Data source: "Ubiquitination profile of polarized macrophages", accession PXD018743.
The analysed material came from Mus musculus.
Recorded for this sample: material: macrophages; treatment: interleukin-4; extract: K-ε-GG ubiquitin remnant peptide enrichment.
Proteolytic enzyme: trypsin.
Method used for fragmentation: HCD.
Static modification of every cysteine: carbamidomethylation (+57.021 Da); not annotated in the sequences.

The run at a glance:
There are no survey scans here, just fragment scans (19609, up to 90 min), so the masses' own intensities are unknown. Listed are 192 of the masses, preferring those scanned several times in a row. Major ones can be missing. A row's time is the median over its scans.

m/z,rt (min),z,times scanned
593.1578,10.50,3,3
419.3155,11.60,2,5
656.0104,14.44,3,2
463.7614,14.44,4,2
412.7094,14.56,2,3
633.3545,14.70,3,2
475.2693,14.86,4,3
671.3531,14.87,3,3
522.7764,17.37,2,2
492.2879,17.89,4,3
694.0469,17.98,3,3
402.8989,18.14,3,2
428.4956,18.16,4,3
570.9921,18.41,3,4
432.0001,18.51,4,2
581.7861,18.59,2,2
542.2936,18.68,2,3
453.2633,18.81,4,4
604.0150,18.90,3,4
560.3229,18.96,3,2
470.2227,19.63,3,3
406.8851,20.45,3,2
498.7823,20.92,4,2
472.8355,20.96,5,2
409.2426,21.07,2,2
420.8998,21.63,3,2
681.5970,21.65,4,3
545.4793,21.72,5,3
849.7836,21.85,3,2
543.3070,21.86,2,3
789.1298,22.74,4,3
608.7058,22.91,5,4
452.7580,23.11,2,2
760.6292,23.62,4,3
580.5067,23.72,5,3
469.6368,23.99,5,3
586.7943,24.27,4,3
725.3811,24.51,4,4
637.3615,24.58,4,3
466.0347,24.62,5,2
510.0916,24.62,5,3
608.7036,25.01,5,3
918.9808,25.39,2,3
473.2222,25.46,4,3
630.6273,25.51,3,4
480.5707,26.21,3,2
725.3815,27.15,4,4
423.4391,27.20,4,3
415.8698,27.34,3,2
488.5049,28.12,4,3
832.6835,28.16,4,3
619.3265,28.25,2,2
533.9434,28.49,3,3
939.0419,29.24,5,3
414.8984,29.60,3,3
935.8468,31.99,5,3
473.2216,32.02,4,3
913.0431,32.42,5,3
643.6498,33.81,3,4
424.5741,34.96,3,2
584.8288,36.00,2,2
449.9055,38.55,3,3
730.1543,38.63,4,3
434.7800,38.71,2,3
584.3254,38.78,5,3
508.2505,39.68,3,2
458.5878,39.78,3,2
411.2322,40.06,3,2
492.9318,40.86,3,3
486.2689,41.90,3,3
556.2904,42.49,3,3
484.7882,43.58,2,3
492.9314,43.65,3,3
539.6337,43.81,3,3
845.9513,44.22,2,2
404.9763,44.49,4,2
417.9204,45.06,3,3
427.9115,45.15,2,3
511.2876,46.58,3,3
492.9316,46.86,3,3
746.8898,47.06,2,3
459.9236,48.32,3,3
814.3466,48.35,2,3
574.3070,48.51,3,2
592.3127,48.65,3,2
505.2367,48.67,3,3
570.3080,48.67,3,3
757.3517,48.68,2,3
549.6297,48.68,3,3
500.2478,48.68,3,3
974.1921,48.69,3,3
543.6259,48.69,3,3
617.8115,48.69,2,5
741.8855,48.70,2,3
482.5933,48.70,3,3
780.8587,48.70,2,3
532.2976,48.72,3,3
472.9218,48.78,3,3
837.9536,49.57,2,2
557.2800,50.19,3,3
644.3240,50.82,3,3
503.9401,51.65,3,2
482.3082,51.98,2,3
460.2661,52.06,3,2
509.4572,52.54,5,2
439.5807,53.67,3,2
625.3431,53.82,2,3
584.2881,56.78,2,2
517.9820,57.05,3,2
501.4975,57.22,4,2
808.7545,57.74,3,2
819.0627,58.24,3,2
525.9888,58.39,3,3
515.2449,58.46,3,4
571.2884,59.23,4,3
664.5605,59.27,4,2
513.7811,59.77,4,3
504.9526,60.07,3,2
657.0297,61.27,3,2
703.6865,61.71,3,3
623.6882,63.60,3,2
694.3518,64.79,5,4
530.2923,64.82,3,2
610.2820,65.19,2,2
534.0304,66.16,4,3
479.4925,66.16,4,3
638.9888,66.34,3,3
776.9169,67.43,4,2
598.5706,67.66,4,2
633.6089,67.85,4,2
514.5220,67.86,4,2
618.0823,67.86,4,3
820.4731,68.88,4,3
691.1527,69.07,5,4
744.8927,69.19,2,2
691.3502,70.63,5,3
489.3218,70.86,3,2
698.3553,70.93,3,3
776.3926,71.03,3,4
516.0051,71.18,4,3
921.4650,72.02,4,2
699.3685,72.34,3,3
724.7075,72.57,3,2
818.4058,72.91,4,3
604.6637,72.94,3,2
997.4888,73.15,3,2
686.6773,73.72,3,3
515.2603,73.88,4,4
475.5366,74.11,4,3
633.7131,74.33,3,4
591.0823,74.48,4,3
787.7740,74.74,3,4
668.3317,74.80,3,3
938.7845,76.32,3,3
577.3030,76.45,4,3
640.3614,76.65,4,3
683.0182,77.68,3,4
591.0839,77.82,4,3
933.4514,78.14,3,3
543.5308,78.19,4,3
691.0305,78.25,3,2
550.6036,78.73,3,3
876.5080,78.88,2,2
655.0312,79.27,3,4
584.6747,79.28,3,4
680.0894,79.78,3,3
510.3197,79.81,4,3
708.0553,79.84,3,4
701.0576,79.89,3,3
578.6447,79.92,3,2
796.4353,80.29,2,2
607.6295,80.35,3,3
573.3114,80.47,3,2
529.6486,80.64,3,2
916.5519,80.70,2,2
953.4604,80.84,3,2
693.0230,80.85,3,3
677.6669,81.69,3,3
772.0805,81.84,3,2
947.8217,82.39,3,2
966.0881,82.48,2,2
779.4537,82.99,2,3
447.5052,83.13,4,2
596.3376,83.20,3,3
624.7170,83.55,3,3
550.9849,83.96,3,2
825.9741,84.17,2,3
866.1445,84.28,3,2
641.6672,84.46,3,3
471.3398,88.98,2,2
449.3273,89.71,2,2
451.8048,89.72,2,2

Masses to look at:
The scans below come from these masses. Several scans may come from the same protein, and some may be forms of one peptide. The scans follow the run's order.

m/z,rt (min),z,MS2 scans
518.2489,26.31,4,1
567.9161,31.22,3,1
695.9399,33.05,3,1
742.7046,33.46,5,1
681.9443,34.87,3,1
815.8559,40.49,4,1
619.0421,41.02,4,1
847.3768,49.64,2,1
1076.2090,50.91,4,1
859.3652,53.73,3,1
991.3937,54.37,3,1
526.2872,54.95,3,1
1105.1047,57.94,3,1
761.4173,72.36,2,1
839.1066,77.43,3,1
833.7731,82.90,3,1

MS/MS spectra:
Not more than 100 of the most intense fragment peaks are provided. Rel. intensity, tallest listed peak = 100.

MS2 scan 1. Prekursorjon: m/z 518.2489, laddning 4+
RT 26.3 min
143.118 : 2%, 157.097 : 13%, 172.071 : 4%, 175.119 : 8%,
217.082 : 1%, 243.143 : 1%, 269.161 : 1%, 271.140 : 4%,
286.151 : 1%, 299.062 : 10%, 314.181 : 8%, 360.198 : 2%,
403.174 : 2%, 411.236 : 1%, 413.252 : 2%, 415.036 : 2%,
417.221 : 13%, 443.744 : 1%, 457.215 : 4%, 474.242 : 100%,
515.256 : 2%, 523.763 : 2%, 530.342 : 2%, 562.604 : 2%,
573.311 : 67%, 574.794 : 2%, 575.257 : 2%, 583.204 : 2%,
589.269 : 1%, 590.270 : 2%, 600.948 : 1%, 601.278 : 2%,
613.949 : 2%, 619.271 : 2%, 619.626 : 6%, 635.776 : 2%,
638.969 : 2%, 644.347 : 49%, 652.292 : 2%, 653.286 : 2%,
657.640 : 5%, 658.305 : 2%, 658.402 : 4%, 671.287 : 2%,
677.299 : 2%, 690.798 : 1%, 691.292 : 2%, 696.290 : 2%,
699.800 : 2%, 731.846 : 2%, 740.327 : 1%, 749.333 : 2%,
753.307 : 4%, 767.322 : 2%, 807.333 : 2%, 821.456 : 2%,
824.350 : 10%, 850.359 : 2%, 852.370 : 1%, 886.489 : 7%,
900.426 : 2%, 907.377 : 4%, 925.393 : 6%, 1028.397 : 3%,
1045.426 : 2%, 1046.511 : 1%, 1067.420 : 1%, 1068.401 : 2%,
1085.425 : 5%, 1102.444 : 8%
Candidate: VGNGGCHGLATCK(gg)AVGGGQR (99%)
Interpreted peaks:
157.097  b2
172.071  internal-GN
175.119  y1
243.143  a3
271.140  b3
286.151  y2-NH3
314.181  internal-K(gg)A
360.198  y3
403.174  internal-CK(gg)
413.252  internal-K(gg)AV
417.221  y4
443.744  y8^2
457.215  y5-NH3
474.242  y5
523.763  y9^2
562.604  y15^3
573.311  y6
575.257  internal-ATCK(gg)
644.347  y7
657.640  y19^3
740.327  b14-H2O^2
749.333  b14^2
852.370  b9
886.489  y8
900.426  y17^2
1046.511  y9

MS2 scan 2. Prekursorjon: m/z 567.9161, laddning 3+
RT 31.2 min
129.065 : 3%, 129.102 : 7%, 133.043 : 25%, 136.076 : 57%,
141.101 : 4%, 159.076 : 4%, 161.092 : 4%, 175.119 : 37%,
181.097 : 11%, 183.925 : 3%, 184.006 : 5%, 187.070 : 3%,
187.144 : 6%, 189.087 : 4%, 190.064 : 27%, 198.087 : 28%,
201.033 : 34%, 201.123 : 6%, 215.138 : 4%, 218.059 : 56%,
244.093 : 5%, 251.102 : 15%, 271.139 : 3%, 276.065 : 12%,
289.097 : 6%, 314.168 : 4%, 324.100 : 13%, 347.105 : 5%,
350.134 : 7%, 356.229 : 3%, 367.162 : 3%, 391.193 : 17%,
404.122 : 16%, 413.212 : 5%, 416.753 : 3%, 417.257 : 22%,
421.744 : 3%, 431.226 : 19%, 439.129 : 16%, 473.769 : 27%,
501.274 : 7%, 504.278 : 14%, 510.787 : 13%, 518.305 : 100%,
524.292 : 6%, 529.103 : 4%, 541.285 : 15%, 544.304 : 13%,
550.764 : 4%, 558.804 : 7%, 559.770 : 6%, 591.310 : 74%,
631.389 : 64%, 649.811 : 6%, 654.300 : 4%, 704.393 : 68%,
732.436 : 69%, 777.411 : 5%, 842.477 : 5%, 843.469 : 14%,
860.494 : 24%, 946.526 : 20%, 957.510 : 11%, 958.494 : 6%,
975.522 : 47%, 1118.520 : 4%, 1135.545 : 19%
Candidate: GCADYCN(deam)QTITK(gg)R (90%)
Interpreted peaks:
133.043  imm C(cam)
136.076  imm Y
159.076  internal-AD-CO
175.119  y1
187.070  internal-AD
187.144  internal-TI-CO
190.064  a2
215.138  internal-TI
218.059  b2
244.093  internal-N(deam)Q
276.065  internal-CN(deam)
289.097  b3
324.100  internal-YC
347.105  internal-CAD
350.134  internal-ADY
404.122  b4
417.257  y2
421.744  y6-H2O^2
439.129  internal-DYC
501.274  y3-NH3
518.305  y3
559.770  y8-NH3^2
631.389  y4
649.811  y9^2
732.436  y5
842.477  y6-H2O
843.469  y6-NH3
860.494  y6
957.510  y7-H2O
958.494  y7-NH3
975.522  y7
1118.520  y8-NH3
1135.545  y8

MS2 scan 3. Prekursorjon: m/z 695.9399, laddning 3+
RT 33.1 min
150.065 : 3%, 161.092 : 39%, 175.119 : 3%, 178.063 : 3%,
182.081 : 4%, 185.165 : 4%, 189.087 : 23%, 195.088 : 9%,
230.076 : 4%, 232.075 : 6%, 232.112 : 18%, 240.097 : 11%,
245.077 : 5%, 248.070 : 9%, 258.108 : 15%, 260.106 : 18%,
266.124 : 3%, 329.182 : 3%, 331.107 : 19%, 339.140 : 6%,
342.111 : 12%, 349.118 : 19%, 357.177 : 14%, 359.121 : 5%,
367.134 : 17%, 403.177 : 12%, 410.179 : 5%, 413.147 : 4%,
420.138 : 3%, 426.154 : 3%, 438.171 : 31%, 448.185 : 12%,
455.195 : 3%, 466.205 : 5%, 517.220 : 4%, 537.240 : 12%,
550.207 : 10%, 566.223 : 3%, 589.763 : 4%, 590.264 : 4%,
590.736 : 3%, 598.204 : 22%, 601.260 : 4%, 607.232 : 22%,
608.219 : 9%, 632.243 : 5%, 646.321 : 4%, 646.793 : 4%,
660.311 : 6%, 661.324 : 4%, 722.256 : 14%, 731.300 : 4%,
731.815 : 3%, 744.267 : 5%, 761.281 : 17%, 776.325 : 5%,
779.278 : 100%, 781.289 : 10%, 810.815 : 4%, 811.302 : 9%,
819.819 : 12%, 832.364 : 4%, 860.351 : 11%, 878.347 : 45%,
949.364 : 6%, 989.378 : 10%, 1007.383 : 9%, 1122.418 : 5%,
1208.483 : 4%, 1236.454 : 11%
Candidate: TSCVCK(gg)NDEVGDGHACY (99%)
Interpreted peaks:
161.092  a2
182.081  y1
189.087  b2
195.088  internal-GH
230.076  internal-ND
232.075  internal-AC
232.112  internal-CV-CO
245.077  internal-DE
248.070  internal-SC
260.106  internal-CV
266.124  internal-GHA
331.107  b3-H2O
342.111  y2
349.118  b3
359.121  internal-NDE
367.134  internal-GDGH
403.177  internal-CK(gg)
413.147  y3
420.138  internal-CVC
426.154  internal-GHAC
448.185  b4
517.220  internal-CK(gg)N
550.207  y4
601.260  internal-K(gg)NDE
607.232  y5
608.219  b5
632.243  internal-CK(gg)ND
722.256  y6
731.300  b12-H2O^2
779.278  y7
810.815  y13-H2O^2
811.302  y13-NH3^2
819.819  y13^2
878.347  y8
949.364  y15^2
989.378  y9-H2O
1007.383  y9
1122.418  y10
1208.483  b9
1236.454  y11

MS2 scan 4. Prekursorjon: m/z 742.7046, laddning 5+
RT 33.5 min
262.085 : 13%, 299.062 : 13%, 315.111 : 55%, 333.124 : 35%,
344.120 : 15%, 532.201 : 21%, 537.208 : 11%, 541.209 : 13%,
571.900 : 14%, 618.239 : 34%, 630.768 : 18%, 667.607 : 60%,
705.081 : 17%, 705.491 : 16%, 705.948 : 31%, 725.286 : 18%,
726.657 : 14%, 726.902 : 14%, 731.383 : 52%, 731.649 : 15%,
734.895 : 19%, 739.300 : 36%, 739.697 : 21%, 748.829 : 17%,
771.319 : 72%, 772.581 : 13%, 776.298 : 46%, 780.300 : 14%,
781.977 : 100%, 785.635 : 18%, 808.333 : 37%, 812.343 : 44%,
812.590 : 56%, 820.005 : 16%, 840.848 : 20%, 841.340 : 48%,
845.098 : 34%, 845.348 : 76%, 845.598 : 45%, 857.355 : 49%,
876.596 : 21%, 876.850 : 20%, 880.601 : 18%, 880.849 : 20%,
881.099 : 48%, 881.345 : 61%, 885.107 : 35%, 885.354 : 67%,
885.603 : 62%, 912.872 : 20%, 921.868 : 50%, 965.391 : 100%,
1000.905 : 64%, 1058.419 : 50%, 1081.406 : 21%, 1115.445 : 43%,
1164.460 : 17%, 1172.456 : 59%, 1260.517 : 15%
Candidate: ATCMCRPGMTSINNN(deam)ASEGCHVSCK(gg)PHSCDR (70%) or ATCMCRPGMTSINN(deam)NASEGCHVSCK(gg)PHSCDR (15%)
Interpreted peaks, taking the likeliest candidate:
262.085  internal-TC
315.111  b3-H2O
333.124  b3
344.120  internal-NNN(deam)
537.208  y4
571.900  y13^3
618.239  b11-H2O^2
630.768  y9^2
667.607  y16^3
705.948  y17^3
739.300  p-NH3^5
748.829  y11^2
771.319  y6
780.300  b6
781.977  y19^3
857.355  y13^2
912.872  y14-H2O^2
921.868  y14^2
965.391  y15^2
1000.905  y16^2
1058.419  y17^2
1115.445  y18^2
1172.456  y19^2
1260.517  y9

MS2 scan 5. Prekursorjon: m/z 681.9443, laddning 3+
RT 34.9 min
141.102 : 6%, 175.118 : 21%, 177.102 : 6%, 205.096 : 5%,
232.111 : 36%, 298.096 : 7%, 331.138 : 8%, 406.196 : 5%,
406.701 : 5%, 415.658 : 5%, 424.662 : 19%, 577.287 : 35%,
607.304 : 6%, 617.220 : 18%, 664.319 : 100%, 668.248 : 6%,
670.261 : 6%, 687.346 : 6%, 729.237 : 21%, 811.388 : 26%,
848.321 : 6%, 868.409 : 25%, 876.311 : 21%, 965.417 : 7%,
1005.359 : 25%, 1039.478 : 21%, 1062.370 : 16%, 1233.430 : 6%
Candidate: CVCHDGFEGNGFSCK(gg)R (99%)
Interpreted peaks:
175.118  y1
177.102  internal-GF-CO
205.096  internal-GF
232.111  a2
298.096  internal-CH
406.196  y5^2
406.701  y5^2 M+1
577.287  y3
617.220  b11^2
664.319  y4
729.237  b6
811.388  y5
848.321  a7
868.409  y6
876.311  b7
965.417  y7-NH3
1005.359  b8
1039.478  y8
1062.370  b9
1233.430  b11

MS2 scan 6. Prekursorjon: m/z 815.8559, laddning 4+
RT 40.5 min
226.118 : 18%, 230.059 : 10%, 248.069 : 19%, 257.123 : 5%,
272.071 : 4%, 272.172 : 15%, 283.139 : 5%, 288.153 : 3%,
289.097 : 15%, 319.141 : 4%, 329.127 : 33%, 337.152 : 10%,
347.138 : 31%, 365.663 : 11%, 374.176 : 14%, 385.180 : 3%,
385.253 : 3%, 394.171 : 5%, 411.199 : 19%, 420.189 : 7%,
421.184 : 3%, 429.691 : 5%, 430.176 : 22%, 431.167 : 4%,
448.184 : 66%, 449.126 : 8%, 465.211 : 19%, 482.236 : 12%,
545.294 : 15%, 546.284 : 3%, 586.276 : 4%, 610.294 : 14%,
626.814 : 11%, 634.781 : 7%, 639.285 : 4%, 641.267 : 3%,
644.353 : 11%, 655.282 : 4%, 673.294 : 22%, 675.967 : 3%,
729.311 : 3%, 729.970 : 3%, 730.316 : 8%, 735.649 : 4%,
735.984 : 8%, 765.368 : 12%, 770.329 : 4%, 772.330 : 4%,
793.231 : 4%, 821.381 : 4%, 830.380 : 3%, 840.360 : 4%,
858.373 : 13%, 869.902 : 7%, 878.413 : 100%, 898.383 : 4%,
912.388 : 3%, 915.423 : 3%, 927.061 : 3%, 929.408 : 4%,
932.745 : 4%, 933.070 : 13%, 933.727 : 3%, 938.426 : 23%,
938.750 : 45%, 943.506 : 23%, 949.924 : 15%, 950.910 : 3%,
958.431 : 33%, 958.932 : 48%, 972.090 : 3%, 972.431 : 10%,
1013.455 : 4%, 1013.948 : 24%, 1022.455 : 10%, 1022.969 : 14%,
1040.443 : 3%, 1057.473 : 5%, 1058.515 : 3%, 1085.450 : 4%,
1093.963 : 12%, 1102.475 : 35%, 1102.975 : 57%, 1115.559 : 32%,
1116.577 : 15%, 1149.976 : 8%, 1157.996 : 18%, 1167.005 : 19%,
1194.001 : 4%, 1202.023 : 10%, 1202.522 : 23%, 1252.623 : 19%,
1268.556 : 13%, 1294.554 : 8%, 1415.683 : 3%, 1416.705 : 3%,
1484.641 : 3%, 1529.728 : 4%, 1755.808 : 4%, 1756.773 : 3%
Candidate: CSVTPQGQAQCQCPENYHGDGK(gg)VCLPR (99%)
Interpreted peaks:
226.118  internal-PQ
230.059  b2-H2O
248.069  b2
257.123  internal-GQA
272.172  y2
283.139  internal-PQG
288.153  internal-SVT
289.097  internal-QC
319.141  a3
329.127  b3-H2O
347.138  b3
385.180  internal-QGQA
385.253  y3
411.199  internal-PQGQ
420.189  a4
430.176  b4-H2O
448.184  b4
449.126  internal-CQC
482.236  internal-PQGQA
545.294  y4
610.294  internal-PQGQAQ
626.814  y10^2
639.285  y15^3
641.267  internal-PENYH
644.353  y5
655.282  b6-H2O
673.294  b6
730.316  b7
765.368  y12^2
821.381  y13-NH3^2
830.380  a8
840.360  b8-H2O
858.373  b8
869.902  y14-NH3^2
878.413  y14^2
912.388  b9-NH3
929.408  b9
938.426  y23^3
943.506  y7
949.924  y15-NH3^2
958.431  y15^2
958.932  y15^2 M+1
972.090  y24^3
972.431  y24^3 M+1
1013.455  y16-H2O^2
1013.948  y16-NH3^2
1022.455  y16^2
1040.443  b10-NH3
1057.473  b10
1093.963  y17-NH3^2
1102.475  y17^2
1102.975  y17^2 M+1
1115.559  y9
1157.996  y18-NH3^2
1202.023  y19^2
1202.522  y19^2 M+1
1252.623  y10
1294.554  y21^2
1415.683  y11
1529.728  y12
1755.808  y14

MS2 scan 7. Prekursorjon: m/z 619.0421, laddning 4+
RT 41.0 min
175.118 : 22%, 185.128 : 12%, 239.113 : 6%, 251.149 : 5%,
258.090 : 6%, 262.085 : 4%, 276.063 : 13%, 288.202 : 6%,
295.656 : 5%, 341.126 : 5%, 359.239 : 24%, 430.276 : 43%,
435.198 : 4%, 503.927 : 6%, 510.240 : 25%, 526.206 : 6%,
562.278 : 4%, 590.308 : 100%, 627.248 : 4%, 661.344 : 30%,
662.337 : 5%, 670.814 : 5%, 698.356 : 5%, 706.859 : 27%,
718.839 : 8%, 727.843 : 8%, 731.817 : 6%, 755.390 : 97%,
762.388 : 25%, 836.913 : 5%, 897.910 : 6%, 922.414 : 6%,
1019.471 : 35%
Candidate: CDIHTK(gg)FVTHTPCTACAAIR (99%)
Interpreted peaks:
175.118  y1
185.128  internal-AI
239.113  internal-HT
251.149  internal-IH
258.090  internal-PC
262.085  internal-CT
276.063  b2
288.202  y2
295.656  y5^2
359.239  y3
430.276  y4
435.198  b6^2
510.240  y9^2
526.206  b4
590.308  y5
627.248  b5
661.344  y6
670.814  y12-H2O^2
718.839  b11-H2O^2
727.843  b11^2
762.388  y7
897.910  b14-H2O^2
922.414  y8
1019.471  y9

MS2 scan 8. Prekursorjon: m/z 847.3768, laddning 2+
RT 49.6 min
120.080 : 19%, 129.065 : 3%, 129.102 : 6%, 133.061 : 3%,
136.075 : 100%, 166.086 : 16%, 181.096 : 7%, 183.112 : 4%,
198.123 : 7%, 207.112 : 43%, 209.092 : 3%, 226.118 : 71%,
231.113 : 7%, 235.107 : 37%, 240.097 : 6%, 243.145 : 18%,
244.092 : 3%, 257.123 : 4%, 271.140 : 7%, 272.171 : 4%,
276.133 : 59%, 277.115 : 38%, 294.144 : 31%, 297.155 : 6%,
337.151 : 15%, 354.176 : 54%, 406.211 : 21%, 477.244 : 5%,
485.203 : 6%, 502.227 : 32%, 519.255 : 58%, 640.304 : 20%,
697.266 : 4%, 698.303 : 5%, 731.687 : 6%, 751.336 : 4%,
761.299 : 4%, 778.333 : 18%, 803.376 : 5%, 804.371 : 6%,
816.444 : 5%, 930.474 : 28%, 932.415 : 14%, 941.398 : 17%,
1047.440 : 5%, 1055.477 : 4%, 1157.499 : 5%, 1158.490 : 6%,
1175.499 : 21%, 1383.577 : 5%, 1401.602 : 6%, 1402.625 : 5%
Candidate: YAYK(gg)YEDQPQQF (99%)
Interpreted peaks:
120.080  imm F
136.075  imm Y
166.086  y1
198.123  internal-QP-CO
207.112  a2
226.118  internal-QP
235.107  b2
244.092  internal-DQ
257.123  internal-QQ
276.133  y2-H2O
277.115  y2-NH3
294.144  y2
354.176  internal-QPQ
406.211  internal-YK(gg)
477.244  internal-AYK(gg)
502.227  y4-NH3
519.255  y4
640.304  b4
803.376  b5
932.415  b6
1047.440  b7
1175.499  b8
1383.577  b10-NH3

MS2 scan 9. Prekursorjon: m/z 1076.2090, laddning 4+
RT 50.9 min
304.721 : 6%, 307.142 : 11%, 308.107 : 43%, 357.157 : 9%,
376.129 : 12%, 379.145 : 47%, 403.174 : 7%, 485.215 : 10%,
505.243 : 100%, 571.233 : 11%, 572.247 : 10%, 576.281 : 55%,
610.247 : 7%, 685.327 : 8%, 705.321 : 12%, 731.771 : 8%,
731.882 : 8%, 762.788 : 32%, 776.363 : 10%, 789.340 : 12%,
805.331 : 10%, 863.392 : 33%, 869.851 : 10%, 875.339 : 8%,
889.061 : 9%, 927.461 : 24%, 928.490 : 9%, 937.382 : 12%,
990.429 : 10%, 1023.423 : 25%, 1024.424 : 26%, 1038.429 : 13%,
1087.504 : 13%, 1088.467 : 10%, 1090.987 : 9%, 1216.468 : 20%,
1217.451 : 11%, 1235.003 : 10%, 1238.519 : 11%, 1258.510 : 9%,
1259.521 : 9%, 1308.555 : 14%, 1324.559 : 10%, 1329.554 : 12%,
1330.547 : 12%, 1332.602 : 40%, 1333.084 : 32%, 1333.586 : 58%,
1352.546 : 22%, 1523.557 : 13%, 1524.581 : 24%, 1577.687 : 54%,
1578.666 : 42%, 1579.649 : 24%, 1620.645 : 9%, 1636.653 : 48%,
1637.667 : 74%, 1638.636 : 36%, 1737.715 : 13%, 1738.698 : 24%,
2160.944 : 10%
Candidate: CFAGYTGPHCDQELPVCQSLK(gg)CPQNSQCSAEAPTCK picked at isotope +2 (90%)
Interpreted peaks:
307.142  y2
308.107  b2
357.157  internal-PVC
376.129  internal-CQS
379.145  b3
403.174  internal-K(gg)C
485.215  internal-PVCQ
505.243  y4
572.247  internal-PVCQS
576.281  y5
705.321  y6
776.363  y7
789.340  y14^2
863.392  y8
990.429  y16^2
1023.423  y9
1024.424  y9 M+1
1238.519  y11
1332.602  y22^2
1352.546  y12
1523.557  b13
1577.687  y14
1636.653  b14
1637.667  b14 M+1
1737.715  y15

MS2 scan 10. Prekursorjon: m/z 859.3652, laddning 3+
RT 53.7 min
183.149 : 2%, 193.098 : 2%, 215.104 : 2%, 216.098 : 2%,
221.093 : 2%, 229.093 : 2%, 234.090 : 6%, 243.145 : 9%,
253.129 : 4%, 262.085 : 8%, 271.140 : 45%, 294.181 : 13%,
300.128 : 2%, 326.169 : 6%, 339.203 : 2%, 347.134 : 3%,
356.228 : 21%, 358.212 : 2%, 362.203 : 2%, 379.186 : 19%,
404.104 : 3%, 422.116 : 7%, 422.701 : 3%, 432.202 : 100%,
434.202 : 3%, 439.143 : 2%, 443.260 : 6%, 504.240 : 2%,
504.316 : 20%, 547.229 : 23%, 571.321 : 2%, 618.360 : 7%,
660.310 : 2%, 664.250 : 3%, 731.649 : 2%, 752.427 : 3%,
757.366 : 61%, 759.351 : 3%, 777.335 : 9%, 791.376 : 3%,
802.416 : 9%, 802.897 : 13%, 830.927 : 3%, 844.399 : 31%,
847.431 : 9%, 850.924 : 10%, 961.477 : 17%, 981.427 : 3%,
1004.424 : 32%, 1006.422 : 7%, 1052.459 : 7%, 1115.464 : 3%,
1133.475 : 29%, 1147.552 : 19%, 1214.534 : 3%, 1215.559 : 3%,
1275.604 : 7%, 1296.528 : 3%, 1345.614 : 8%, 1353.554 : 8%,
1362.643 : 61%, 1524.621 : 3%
Candidate: CTCK(gg)LGFAGNGYECSPIDPCR (99%)
Interpreted peaks:
193.098  internal-GY-CO
221.093  internal-GY
229.093  internal-GNG
234.090  a2
262.085  b2
300.128  internal-AGNG
326.169  internal-PID
356.228  internal-K(gg)L
379.186  y6^2
404.104  b3-H2O
422.116  b3
422.701  y7^2
432.202  y3
547.229  y4
660.310  y5
664.250  b4
757.366  y6
777.335  b5
844.399  y7
981.427  b7
1004.424  y8
1006.422  b17-H2O^2
1052.459  b8
1115.464  y9-H2O
1133.475  y9
1296.528  y10
1353.554  y11
1524.621  y13

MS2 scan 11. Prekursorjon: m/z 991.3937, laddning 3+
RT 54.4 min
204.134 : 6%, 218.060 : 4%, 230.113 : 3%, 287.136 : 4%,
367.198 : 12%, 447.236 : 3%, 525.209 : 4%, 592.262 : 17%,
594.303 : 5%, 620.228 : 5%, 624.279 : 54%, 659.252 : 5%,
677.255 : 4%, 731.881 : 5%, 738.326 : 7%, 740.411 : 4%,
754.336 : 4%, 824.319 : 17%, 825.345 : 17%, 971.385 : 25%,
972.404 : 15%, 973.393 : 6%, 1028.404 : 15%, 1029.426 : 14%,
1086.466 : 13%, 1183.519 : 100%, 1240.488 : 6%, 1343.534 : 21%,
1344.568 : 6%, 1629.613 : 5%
Candidate: GCCK(gg)GFFGPDCTQCPGGFSNPCYGK (99%)
Interpreted peaks:
204.134  y2
218.060  b2
230.113  internal-TQ
367.198  y3
447.236  internal-K(gg)GF
592.262  y11^2
594.303  internal-K(gg)GFF
620.228  b4
624.279  y5
677.255  b5
738.326  y6
824.319  b6
825.345  y7
971.385  b7
1028.404  b8
1086.466  y10
1183.519  y11
1240.488  b10
1343.534  y12
1629.613  b13

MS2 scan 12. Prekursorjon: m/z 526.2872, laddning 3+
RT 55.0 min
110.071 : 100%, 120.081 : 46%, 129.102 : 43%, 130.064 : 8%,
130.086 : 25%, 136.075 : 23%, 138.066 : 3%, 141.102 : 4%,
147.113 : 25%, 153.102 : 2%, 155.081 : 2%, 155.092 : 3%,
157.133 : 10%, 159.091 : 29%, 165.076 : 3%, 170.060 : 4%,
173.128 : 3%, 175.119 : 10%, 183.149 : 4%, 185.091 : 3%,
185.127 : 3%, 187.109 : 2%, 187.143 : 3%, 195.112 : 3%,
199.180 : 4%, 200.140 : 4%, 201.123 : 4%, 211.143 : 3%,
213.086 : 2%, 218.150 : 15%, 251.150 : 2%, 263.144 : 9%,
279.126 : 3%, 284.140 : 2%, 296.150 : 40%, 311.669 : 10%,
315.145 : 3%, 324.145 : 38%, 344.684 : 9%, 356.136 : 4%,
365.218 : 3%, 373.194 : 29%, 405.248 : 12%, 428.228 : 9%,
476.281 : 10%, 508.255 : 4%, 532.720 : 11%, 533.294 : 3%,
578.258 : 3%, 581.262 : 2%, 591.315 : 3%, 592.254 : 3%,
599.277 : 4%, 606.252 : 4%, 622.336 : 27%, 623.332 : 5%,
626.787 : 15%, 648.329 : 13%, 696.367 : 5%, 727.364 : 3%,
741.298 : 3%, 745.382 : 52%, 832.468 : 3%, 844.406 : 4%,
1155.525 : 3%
Candidate: WQLPPPLPGDSK(gg)K (99%)
Interpreted peaks:
129.102  y1-H2O
130.086  y1-NH3
147.113  y1
159.091  imm W
315.145  b2
365.218  internal-PLPG
373.194  y6^2
405.248  internal-LPPP
428.228  b3
476.281  y3
508.255  b4-NH3
599.277  internal-PGDSK(gg)
622.336  b5
648.329  y5
727.364  y6-H2O
745.382  y6
832.468  b7

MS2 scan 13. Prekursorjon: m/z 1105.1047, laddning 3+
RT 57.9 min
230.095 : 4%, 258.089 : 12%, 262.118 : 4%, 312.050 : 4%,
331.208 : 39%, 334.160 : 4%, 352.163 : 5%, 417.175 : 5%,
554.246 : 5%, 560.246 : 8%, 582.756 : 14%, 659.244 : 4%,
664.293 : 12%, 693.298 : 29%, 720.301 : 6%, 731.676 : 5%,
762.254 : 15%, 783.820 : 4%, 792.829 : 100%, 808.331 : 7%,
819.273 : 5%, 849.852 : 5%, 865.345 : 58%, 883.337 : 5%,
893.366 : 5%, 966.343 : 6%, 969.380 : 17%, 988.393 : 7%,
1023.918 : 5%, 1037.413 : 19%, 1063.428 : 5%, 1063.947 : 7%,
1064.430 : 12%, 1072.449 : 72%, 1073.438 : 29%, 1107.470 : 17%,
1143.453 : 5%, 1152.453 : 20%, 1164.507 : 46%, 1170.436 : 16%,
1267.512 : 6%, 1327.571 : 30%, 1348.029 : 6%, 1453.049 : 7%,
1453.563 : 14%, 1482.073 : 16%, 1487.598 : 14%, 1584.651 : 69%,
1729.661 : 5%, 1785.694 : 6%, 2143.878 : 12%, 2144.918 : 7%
Candidate: GFFGPDCTQCPGGFSNPCYGK(gg)GN(deam)CSDGVR (55%)
Interpreted peaks:
230.095  internal-CP-CO
258.089  internal-CP
262.118  internal-GGF
331.208  y3
334.160  b3-H2O
352.163  b3
417.175  internal-FGPD
554.246  y9^2
560.246  internal-PGGFSN
582.756  y10^2
664.293  y11^2
693.298  y6
762.254  internal-PDCTQC
783.820  y13-H2O^2
792.829  y13^2
808.331  y7
849.852  y14^2
865.345  y8
893.366  y15^2
1023.918  y18^2
1063.428  y19-H2O^2
1063.947  y19-NH3^2
1072.449  y19^2
1107.470  y9
1143.453  y20-H2O^2
1152.453  y20^2
1164.507  y10
1170.436  b10
1327.571  y11
1487.598  y12
1584.651  y13
1729.661  b16
2143.878  y19

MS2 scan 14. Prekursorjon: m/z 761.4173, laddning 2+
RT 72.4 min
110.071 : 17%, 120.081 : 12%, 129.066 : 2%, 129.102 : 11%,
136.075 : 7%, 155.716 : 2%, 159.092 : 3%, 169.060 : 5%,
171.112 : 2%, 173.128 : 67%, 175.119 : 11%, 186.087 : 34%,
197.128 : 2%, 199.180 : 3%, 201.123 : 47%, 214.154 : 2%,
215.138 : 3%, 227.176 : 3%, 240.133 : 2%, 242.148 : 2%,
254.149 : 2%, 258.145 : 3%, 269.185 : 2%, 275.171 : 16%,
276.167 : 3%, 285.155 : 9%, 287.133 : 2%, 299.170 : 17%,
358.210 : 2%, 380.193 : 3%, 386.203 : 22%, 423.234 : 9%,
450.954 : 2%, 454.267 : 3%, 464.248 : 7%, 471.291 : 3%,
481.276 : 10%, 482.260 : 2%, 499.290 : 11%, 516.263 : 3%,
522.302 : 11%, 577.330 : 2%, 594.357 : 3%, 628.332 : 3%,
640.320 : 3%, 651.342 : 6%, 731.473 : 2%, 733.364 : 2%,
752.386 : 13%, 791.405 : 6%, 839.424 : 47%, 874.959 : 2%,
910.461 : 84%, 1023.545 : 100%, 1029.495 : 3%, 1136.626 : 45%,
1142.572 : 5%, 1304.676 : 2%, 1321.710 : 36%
Candidate: TVGQILASTEVFTR (99%)
Interpreted peaks:
120.081  imm F
173.128  a2
175.119  y1
186.087  internal-GQ
199.180  internal-IL-CO
201.123  b2
214.154  internal-QI-CO
227.176  internal-IL
240.133  b3-H2O
242.148  internal-QI
258.145  b3
276.167  y2
285.155  internal-VGQ
299.170  internal-GQI
358.210  a4
386.203  b4
423.234  y3
471.291  a5
481.276  b5-H2O
482.260  b5-NH3
499.290  b5
522.302  y4
594.357  b6-H2O
651.342  y5
752.386  y6
839.424  y7
910.461  y8
1023.545  y9
1136.626  y10
1304.676  y12-NH3
1321.710  y12

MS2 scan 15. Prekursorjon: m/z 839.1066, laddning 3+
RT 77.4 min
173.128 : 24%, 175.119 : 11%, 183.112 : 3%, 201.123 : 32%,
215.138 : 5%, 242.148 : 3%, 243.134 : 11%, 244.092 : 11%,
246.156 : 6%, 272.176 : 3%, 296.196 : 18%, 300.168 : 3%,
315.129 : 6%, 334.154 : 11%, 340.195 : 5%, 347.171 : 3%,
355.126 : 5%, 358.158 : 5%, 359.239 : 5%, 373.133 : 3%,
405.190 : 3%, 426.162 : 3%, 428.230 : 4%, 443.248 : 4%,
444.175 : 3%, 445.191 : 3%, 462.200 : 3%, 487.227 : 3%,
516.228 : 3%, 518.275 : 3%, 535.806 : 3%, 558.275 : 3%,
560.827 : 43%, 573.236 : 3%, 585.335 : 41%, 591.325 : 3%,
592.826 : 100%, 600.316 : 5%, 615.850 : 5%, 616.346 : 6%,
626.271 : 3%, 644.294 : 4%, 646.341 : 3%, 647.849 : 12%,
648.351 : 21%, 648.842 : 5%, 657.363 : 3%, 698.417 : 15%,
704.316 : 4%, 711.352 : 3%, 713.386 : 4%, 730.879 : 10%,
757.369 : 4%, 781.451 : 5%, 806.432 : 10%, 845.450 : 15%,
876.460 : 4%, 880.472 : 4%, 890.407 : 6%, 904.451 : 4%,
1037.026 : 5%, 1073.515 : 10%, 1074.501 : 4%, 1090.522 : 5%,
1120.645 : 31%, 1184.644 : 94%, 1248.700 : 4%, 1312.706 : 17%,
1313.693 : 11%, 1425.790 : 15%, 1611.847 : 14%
Candidate: LSLEDQAFWLQPK(gg)M(ox)LPELAR (99%)
Interpreted peaks:
173.128  a2
175.119  y1
183.112  b2-H2O
201.123  b2
215.138  internal-LE-CO
242.148  internal-LQ
243.134  internal-LE
244.092  internal-DQ
246.156  y2
272.176  internal-WL-CO
296.196  b3-H2O
300.168  internal-WL
315.129  internal-DQA
334.154  internal-FW
340.195  internal-PK(gg)
347.171  internal-QAF
355.126  internal-EDQ-H2O
358.158  internal-LED
359.239  y3
373.133  internal-EDQ
405.190  internal-AFW
428.230  internal-WLQ
443.248  b4
444.175  internal-EDQA
445.191  internal-SLED
462.200  internal-DQAF
518.275  internal-AFWL
558.275  b5
560.827  y9-CH4SO^2
585.335  y5
592.826  y9^2
600.316  internal-PK(gg)M(ox)L
647.849  y10-H2O^2
698.417  y6
713.386  y11^2
757.369  b7
781.451  y7-CH4SO
806.432  y12^2
845.450  y7
904.451  b8
1037.026  y16^2
1090.522  b9
1120.645  y9-CH4SO
1184.644  y9
1248.700  y10-CH4SO
1312.706  y10
1425.790  y11
1611.847  y12

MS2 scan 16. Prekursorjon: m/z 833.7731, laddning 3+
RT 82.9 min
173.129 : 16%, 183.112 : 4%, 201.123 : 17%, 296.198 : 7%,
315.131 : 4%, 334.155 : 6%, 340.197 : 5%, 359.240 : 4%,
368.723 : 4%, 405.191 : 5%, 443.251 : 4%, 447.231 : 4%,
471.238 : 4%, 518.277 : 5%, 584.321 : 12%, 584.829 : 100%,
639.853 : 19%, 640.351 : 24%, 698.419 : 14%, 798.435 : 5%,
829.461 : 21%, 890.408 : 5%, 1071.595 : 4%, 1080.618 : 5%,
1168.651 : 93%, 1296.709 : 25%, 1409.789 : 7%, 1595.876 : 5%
Against scan 15, this peptide measures about 16.00 Da lighter. Recurring here: scan 15's b2, b4, y3 and y6. Moved by the same mass, divided by the ion's charge: scan 15's y7 to 829.461, y9 to 1168.651, y9^2 to 584.829, y10 to 1296.709, y11 to 1409.789.
Candidate: LSLEDQAFWLQPK(gg)MLPELAR (99%)
Interpreted peaks:
173.129  a2
183.112  b2-H2O
201.123  b2
296.198  b3-H2O
315.131  internal-DQA
334.155  internal-FW
340.197  internal-PK(gg)
359.240  y3
405.191  internal-AFW
443.251  b4
471.238  internal-PK(gg)M
518.277  internal-AFWL
584.321  internal-PK(gg)ML
584.829  y9^2
639.853  y10-H2O^2
640.351  y10-NH3^2
698.419  y6
798.435  y12^2
829.461  y7
1071.595  y8
1168.651  y9
1296.709  y10
1409.789  y11
1595.876  y12

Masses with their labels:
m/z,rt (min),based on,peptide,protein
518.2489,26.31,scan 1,VGNGGCHGLATCK(gg)AVGGGQR,Stab1
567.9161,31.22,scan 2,GCADYCN(deam)QTITK(gg)R,Stab1
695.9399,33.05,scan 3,TSCVCK(gg)NDEVGDGHACY,Stab1
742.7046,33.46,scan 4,ATCMCRPGMTSINNN(deam)ASEGCHVSCK(gg)PHSCDR (uncertain),Stab1
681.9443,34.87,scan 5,CVCHDGFEGNGFSCK(gg)R,Stab1
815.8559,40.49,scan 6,CSVTPQGQAQCQCPENYHGDGK(gg)VCLPR,Stab1
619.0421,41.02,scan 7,CDIHTK(gg)FVTHTPCTACAAIR,Stab1
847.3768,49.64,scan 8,YAYK(gg)YEDQPQQF,Stab1
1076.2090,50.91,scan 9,CFAGYTGPHCDQELPVCQSLK(gg)CPQNSQCSAEAPTCK picked at isotope +2,Stab1
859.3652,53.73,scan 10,CTCK(gg)LGFAGNGYECSPIDPCR,Stab1
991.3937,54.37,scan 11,GCCK(gg)GFFGPDCTQCPGGFSNPCYGK,Stab1
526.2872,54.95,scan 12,WQLPPPLPGDSK(gg)K,Stab1
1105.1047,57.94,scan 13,GFFGPDCTQCPGGFSNPCYGK(gg)GN(deam)CSDGVR (uncertain),"Stab1, if the peptide is right"
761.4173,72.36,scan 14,TVGQILASTEVFTR,Stab1
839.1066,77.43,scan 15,LSLEDQAFWLQPK(gg)M(ox)LPELAR,Stab1
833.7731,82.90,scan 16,LSLEDQAFWLQPK(gg)MLPELAR,Stab1

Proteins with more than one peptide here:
- Scans 1, 2, 3, 4, 5, 6, 7, 8, 9, 10, 11, 12, 14, 15 and 16: 14 peptides of Stabilin-1 (Stab1, Q8R4Y4). These scans cover residues 33-52, 184-219, 248-274, 299-329, 341-357, 463-474, 496-522, 707-744, 847-862, 933-973 and 1035-1054 of its 2571 residues. Scan 13 may belong here too.